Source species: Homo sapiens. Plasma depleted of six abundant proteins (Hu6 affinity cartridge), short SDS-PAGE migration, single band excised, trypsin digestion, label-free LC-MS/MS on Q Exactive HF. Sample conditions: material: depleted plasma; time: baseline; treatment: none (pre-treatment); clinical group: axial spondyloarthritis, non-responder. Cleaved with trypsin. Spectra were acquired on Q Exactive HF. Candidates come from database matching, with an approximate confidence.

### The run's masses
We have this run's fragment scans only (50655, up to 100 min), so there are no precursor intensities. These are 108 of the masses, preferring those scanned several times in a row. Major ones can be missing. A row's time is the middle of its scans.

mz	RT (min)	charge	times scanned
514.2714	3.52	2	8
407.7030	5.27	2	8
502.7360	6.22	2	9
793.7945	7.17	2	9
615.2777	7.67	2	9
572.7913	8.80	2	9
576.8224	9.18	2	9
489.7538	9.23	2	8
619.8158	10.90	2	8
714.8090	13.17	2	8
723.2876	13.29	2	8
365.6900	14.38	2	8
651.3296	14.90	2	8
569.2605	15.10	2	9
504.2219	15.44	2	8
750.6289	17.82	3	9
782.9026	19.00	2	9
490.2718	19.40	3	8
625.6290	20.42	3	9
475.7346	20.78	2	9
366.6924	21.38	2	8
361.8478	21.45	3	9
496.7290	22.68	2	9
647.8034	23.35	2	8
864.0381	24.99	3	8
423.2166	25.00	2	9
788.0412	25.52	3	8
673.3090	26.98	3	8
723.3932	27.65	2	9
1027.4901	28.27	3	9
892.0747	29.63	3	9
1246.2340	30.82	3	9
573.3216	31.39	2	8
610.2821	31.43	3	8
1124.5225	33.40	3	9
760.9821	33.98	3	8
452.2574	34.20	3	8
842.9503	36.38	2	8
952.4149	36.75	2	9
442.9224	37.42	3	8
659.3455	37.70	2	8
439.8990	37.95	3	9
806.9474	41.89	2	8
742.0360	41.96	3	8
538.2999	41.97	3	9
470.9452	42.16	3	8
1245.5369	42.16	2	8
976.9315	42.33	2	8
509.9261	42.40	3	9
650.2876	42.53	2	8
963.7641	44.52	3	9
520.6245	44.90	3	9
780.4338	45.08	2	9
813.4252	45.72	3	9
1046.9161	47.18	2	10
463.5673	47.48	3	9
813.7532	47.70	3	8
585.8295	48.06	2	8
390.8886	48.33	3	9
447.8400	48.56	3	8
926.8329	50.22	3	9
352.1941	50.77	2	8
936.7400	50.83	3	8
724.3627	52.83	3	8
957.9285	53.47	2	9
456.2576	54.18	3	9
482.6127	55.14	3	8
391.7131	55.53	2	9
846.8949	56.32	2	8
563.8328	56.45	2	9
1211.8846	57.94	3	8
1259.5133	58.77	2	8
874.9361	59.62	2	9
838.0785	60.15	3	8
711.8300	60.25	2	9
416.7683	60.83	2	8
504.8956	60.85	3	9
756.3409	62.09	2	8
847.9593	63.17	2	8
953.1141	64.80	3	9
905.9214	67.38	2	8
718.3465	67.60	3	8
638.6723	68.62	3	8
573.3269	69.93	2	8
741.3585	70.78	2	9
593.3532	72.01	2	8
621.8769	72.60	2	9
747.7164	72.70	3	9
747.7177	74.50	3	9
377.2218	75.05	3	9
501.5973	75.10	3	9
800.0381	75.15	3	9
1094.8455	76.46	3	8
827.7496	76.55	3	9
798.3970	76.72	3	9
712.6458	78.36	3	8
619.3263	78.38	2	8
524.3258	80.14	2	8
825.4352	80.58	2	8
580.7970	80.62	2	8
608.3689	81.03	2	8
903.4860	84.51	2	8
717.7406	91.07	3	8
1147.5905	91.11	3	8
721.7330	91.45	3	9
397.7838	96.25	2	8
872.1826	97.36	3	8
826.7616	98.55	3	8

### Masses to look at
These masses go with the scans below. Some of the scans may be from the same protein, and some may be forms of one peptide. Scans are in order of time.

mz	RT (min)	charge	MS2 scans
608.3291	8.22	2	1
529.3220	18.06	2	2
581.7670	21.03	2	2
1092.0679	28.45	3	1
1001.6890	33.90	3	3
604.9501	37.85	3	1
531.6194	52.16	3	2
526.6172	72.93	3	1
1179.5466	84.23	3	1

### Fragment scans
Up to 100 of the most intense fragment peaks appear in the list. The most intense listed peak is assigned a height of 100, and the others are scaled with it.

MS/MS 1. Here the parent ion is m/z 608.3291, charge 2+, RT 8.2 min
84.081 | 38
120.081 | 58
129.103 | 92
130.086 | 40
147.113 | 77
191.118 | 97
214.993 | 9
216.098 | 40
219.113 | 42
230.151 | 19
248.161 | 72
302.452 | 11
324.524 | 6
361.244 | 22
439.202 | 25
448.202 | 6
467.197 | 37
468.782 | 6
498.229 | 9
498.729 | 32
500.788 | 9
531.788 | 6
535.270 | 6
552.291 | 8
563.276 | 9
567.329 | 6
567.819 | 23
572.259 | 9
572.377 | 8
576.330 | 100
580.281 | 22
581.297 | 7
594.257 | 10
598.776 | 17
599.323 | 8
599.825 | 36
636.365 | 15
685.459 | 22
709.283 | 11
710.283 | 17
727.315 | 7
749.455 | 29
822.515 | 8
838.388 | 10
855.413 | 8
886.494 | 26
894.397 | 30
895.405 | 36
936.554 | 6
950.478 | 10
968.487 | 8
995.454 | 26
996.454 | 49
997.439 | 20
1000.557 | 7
Explained peaks:
147.113  y1 +K
248.161  y2 +T
361.244  y3 +L
636.365  y5 +M(ox)K
749.455  y6 +I
1000.557  y8 +NH
500.788  y8++
216.098  b2 +TN
467.197  b4 +NH
580.281  b5 +I
727.315  b6 +M(ox)
855.413  b7 +K
968.487  b8 +L
535.270  b9++ +T
129.103  y1-H2O
130.086  y1-NH3
230.151  y2-H2O
572.377  y5-CH4SO
685.459  y6-CH4SO
822.515  y7-CH4SO
936.554  y8-CH4SO
468.782  y8-CH4SO++
710.283  b6-NH3
838.388  b7-NH3
950.478  b8-H2O
439.202  a4
552.291  a5
576.330  parent-CH4SO++
599.323  parent-H2O++
599.825  parent-NH3++
84.081  imm. K-NH3
Interpretation: TNNHIM(ox)KLTK - 0.99

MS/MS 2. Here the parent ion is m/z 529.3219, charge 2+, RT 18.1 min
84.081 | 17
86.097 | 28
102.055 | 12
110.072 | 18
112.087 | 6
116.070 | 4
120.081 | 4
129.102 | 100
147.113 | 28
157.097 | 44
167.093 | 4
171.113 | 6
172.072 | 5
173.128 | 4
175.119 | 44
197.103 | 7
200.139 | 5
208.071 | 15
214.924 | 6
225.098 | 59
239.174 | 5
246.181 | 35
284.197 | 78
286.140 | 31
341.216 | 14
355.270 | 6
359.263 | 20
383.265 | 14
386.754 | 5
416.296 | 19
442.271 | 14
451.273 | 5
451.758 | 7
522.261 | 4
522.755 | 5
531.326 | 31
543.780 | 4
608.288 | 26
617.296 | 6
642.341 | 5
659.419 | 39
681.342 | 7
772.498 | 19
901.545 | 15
Explained peaks:
175.119  y1 +R
416.296  y3 +IK
531.326  y4 +D
659.419  y5 +K
772.498  y6 +L
386.754  y6++
901.545  y7 +E
451.273  y7++
157.097  b2 +GV
286.140  b3 +E
642.341  b6 +LKD
442.271  b8++ +IK
129.102  a2
84.081  imm. K-NH3
86.097  imm. L/I
102.055  imm. E
112.087  imm. R-NH3
Interpretation: GVELKDIKR - 0.99

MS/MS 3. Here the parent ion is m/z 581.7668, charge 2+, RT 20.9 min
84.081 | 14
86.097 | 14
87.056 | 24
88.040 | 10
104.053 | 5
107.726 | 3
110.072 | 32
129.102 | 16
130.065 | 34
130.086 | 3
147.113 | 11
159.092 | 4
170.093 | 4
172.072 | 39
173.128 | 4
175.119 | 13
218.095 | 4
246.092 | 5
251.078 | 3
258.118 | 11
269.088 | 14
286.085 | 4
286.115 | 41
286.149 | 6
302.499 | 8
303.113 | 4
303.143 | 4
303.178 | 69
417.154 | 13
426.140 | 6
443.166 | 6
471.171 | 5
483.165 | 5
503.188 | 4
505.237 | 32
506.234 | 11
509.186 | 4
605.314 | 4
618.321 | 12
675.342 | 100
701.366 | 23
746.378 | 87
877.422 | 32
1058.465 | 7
Explained peaks:
175.119  y1 +R
303.178  y2 +Q
505.237  y4 +SD
618.321  y5 +I
675.342  y6 +G
746.378  y7 +A
877.422  y8 +M
172.072  b2 +NG
286.115  b3 +N
417.154  b4 +M
286.149  y2-NH3
269.088  b3-NH3
471.171  b5-NH3
87.056  a1
258.118  a3
218.095  internal NM-CO
246.092  internal NM
303.113  internal GNM
86.097  imm. L/I
88.040  imm. D
104.053  imm. M
Interpretation: NGNMAGISDQR - 0.99

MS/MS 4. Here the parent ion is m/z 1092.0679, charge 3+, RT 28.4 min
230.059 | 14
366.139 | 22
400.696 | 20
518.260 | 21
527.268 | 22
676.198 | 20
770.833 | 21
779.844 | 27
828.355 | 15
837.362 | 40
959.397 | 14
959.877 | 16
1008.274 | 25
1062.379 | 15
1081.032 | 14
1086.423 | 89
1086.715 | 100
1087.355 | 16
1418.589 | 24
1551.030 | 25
Explained peaks:
400.696  y6++
527.268  y8++ +PR
779.844  y12++
837.362  y13++ +D
959.397  y15++ +ED
676.198  b6
1008.274  b9 +C(cam)GD
518.260  y8-H2O++
770.833  y12-H2O++
828.355  y13-H2O++
Interpretation: C(cam)NGDNDC(cam)GDFSDEDDC(cam)ESEPRPPC(cam)RDR - 0.90

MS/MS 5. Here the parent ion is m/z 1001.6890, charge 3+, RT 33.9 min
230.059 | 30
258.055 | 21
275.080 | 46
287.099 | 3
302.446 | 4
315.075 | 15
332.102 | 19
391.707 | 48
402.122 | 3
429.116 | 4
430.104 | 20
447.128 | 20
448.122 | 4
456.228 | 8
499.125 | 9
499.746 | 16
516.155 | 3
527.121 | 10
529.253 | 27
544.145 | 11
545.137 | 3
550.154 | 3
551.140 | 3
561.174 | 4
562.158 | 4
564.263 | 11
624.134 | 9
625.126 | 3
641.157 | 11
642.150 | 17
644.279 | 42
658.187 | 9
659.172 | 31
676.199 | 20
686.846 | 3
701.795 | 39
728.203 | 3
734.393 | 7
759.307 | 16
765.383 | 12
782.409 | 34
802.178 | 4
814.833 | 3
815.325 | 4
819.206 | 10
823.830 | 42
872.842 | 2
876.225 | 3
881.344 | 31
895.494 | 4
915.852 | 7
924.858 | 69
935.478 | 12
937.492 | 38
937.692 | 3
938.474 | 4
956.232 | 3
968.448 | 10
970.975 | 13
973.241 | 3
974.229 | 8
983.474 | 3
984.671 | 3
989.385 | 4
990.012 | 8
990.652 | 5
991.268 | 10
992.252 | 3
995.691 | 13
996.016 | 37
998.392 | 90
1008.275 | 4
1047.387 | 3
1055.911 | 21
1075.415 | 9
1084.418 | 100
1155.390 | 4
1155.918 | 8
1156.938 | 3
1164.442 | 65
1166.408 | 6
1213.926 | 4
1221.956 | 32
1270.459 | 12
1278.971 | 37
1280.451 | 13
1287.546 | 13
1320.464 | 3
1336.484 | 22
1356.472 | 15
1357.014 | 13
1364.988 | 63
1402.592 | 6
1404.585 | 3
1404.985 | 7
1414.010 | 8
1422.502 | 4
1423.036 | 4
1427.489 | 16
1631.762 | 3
Relative to scan 4, this peptide measures about 271.14 Da lighter. Shared peaks include that scan's b6 and b9. Moved by the same mass, divided by the ion's charge: scan 4's y8++ to 391.707 (y6++ here), y12++ to 644.279 (y10++ here), y13++ to 701.795 (y11++ here), y15++ to 823.830 (y13++ here).
Explained peaks:
529.253  y4
782.409  y6 +PR
391.707  y6++
456.228  y7++ +E
499.746  y8++ +S
564.263  y9++ +E
1287.546  y10 +C(cam)
644.279  y10++
1402.592  y11 +D
701.795  y11++
759.307  y12++ +D
823.830  y13++ +E
881.344  y14++ +D
924.858  y15++ +S
998.392  y16++ +F
1055.911  y17++ +D
1084.418  y18++ +G
1164.442  y19++ +C(cam)
1221.956  y20++ +D
1278.971  y21++ +N
1336.484  y22++ +D
1364.988  y23++ +G
275.080  b2 +C(cam)N
332.102  b3 +G
447.128  b4 +D
561.174  b5 +N
676.199  b6 +D
1008.275  b9 +C(cam)GD
765.383  y6-NH3
814.833  y13-H2O++
815.325  y13-NH3++
872.842  y14-NH3++
915.852  y15-H2O++
989.385  y16-H2O++
1047.387  y17-NH3++
1075.415  y18-H2O++
1155.918  y19-NH3++
1270.459  y21-NH3++
1356.472  y23-NH3++
258.055  b2-NH3
315.075  b3-NH3
429.116  b4-H2O
430.104  b4-NH3
544.145  b5-NH3
658.187  b6-H2O
659.172  b6-NH3
819.206  b7-NH3
876.225  b8-NH3
995.691  parent-H2O+++
996.016  parent-NH3+++
287.099  internal NGD
Interpretation: C(cam)NGDNDC(cam)GDFSDEDDC(cam)ESEPRPPC(cam)R - 0.99

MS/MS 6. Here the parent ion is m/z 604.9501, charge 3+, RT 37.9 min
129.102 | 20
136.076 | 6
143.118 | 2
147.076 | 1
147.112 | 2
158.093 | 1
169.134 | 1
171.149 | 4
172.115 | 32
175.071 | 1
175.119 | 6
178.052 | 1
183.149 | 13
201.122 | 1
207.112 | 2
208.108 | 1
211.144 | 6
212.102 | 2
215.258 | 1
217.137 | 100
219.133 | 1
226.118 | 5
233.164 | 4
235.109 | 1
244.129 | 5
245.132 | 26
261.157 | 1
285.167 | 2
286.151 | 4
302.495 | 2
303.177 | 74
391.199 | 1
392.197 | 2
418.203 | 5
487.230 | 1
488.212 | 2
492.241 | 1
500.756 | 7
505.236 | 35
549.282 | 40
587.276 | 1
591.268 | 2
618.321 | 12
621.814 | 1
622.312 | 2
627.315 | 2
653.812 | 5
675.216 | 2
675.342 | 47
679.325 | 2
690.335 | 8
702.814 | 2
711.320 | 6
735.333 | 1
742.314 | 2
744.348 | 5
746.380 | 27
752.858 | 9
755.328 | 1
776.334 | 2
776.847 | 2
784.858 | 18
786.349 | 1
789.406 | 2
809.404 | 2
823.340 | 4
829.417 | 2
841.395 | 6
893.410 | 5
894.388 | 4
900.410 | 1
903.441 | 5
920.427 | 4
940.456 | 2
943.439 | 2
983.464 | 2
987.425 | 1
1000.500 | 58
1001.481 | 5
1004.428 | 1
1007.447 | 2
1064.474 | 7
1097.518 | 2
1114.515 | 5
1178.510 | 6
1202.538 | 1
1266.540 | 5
Against scan 3, this peptide measures about 650.31 Da heavier. Shared peaks include that scan's y1, y2, y4, y5, y6 and y7.
Explained peaks:
175.119  y1 +R
303.177  y2 +Q
418.203  y3 +D
505.236  y4 +S
618.321  y5 +I
675.342  y6 +G
746.380  y7 +A
893.410  y8 +M(ox)
1007.447  y9 +N
1064.474  y10 +G
1178.510  y11 +N
653.812  y12++ +K
711.320  y13++ +D
784.858  y14++ +F
841.395  y15++ +L
245.132  b2 +ML
392.197  b3 +F
920.427  b8
158.093  y1-NH3
285.167  y2-H2O
286.151  y2-NH3
487.230  y4-H2O
488.212  y4-NH3
829.417  y8-CH4SO
1114.515  y11-CH4SO
621.814  y12-CH4SO++
679.325  y13-CH4SO++
702.814  y13-NH3++
752.858  y14-CH4SO++
776.334  y14-NH3++
809.404  y15-CH4SO++
217.137  a2
201.122  internal IS
233.164  internal LF-CO
244.129  internal DK
261.157  internal LF
391.199  internal FDK
622.312  y12-CH4SO++ isotope
Interpretation: MLFDKNGNM(ox)AGISDQR - 0.99

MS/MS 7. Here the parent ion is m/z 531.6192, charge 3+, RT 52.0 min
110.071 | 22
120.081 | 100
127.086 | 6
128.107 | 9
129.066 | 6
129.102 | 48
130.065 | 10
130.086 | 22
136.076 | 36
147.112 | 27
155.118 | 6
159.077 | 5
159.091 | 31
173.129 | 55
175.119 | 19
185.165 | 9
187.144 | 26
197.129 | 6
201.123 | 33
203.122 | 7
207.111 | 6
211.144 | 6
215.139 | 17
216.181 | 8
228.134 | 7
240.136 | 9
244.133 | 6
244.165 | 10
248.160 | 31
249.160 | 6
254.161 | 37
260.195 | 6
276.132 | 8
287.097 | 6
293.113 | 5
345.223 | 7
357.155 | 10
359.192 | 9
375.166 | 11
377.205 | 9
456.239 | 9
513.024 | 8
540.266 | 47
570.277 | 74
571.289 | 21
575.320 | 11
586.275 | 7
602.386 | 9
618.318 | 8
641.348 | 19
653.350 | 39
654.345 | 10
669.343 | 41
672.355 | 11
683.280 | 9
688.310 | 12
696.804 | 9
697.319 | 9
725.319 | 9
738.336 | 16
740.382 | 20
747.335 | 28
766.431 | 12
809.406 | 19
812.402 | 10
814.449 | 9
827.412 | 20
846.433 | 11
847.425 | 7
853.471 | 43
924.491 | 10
Explained peaks:
147.112  y1 +K
248.160  y2 +T
377.205  y3 +E
540.266  y4 +Y
653.350  y5 +I
766.431  y6 +L
853.471  y7 +S
924.491  y8 +A
254.161  b2 +RP
456.239  b3 +W(ox)
570.277  b4 +N
669.343  b5 +V
740.382  b6 +A
827.412  b7 +S
129.102  y1-H2O
130.086  y1-NH3
359.192  y3-H2O
809.406  b7-H2O
641.348  a5
159.077  internal AS
173.129  internal SL-CO
201.123  internal SL
293.113  internal YE
136.076  imm. Y
159.091  imm. W
Interpretation: RPW(ox)NVASLIYETK - 0.70

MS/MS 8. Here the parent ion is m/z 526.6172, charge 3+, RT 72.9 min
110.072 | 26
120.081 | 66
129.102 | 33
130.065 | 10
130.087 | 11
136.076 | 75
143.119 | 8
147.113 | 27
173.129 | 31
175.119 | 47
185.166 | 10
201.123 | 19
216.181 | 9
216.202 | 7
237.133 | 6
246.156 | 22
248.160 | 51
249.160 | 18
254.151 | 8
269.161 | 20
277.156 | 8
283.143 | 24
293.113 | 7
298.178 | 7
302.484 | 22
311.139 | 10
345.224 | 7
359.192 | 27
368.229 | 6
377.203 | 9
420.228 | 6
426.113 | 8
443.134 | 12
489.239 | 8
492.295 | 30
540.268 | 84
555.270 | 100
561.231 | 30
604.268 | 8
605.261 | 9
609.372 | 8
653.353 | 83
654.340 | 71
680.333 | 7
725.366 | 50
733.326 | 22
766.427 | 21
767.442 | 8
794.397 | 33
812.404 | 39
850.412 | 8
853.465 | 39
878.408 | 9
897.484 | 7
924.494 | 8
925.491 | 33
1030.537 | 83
Explained peaks:
147.113  y1 +K
248.160  y2 +T
377.203  y3 +E
540.268  y4 +Y
653.353  y5 +I
766.427  y6 +L
853.465  y7 +S
924.494  y8 +A
555.270  b4
654.340  b5 +V
725.366  b6 +A
812.404  b7 +S
925.491  b8 +L
129.102  y1-H2O
130.087  y1-NH3
359.192  y3-H2O
237.133  b2-NH3
794.397  b7-H2O
173.129  internal SL-CO
201.123  internal SL
249.160  internal IY-CO
277.156  internal IY
293.113  internal YE
136.076  imm. Y
Interpretation: RPWN(deam)VASLIYETK - 0.95

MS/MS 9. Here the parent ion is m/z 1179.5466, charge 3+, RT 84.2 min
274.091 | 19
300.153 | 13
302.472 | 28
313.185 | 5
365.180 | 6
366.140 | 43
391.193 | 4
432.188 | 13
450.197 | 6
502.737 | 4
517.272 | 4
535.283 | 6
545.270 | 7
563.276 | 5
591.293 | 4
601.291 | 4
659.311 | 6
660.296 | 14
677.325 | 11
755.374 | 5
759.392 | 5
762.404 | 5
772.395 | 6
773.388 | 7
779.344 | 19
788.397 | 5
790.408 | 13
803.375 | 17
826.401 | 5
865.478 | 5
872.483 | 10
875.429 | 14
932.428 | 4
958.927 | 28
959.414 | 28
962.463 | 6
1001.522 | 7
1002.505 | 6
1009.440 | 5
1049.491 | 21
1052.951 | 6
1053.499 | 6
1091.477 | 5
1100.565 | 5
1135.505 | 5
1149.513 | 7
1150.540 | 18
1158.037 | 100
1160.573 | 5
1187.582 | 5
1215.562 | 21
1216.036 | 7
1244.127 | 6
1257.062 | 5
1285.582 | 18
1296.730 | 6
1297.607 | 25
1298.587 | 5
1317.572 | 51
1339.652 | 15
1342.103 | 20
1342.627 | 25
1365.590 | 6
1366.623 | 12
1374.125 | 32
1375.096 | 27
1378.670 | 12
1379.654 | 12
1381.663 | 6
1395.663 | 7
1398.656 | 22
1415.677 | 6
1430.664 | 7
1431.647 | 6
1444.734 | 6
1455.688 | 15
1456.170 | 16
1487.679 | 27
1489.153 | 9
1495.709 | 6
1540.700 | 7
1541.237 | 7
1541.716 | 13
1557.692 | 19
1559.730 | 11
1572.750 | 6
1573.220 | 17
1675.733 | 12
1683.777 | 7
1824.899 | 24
Explained peaks:
502.737  y8++
1557.692  y12
779.344  y12++
958.927  y15++ +PFD
1009.440  y16++ +T
1052.951  y17++ +S
1158.037  y19++ +PL
1215.562  y20++ +D
1317.572  y22++ +GM(ox)
1374.125  y23++ +L
1430.664  y24++ +I
1487.679  y25++ +N
1572.750  y27++ +GI
450.197  b5
563.276  b6 +I
677.325  b7 +N
790.408  b8 +I
1149.513  y9-H2O
1365.590  y23-NH3++
1398.656  y24-CH4SO++
1455.688  y25-CH4SO++
432.188  b5-H2O
545.270  b6-H2O
659.311  b7-H2O
660.296  b7-NH3
772.395  b8-H2O
773.388  b8-NH3
1415.677  b14-NH3
Interpretation: TAGYGINILGM(ox)DPLSTPFDNEFYNGLC(cam)NRDR - 0.90

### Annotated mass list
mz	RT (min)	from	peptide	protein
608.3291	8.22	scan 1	TNNHIM(ox)KLTK	SERPIND1
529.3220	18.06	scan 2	GVELKDIKR	C9
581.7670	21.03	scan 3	NGNMAGISDQR	SERPIND1
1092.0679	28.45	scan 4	C(cam)NGDNDC(cam)GDFSDEDDC(cam)ESEPRPPC(cam)RDR	C9
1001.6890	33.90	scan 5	C(cam)NGDNDC(cam)GDFSDEDDC(cam)ESEPRPPC(cam)R	C9
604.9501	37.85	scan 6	MLFDKNGNM(ox)AGISDQR	SERPIND1
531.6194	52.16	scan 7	RPW(ox)NVASLIYETK (uncertain)	C9, if the peptide is right
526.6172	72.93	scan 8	RPWN(deam)VASLIYETK	C9
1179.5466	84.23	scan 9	TAGYGINILGM(ox)DPLSTPFDNEFYNGLC(cam)NRDR	C9

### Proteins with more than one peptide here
- Scans 1, 3 and 6: 3 peptides of Heparin cofactor 2 (SERPIND1, P05546). These scans cover residues 262-271 and 416-431 of its 499 residues.
- Scans 2, 4, 5, 8 and 9: 5 peptides of Complement component C9 (C9, P02748). These scans cover residues 119-145, 155-185, 195-207 and 371-379 of its 559 residues. Scan 7 may belong here too.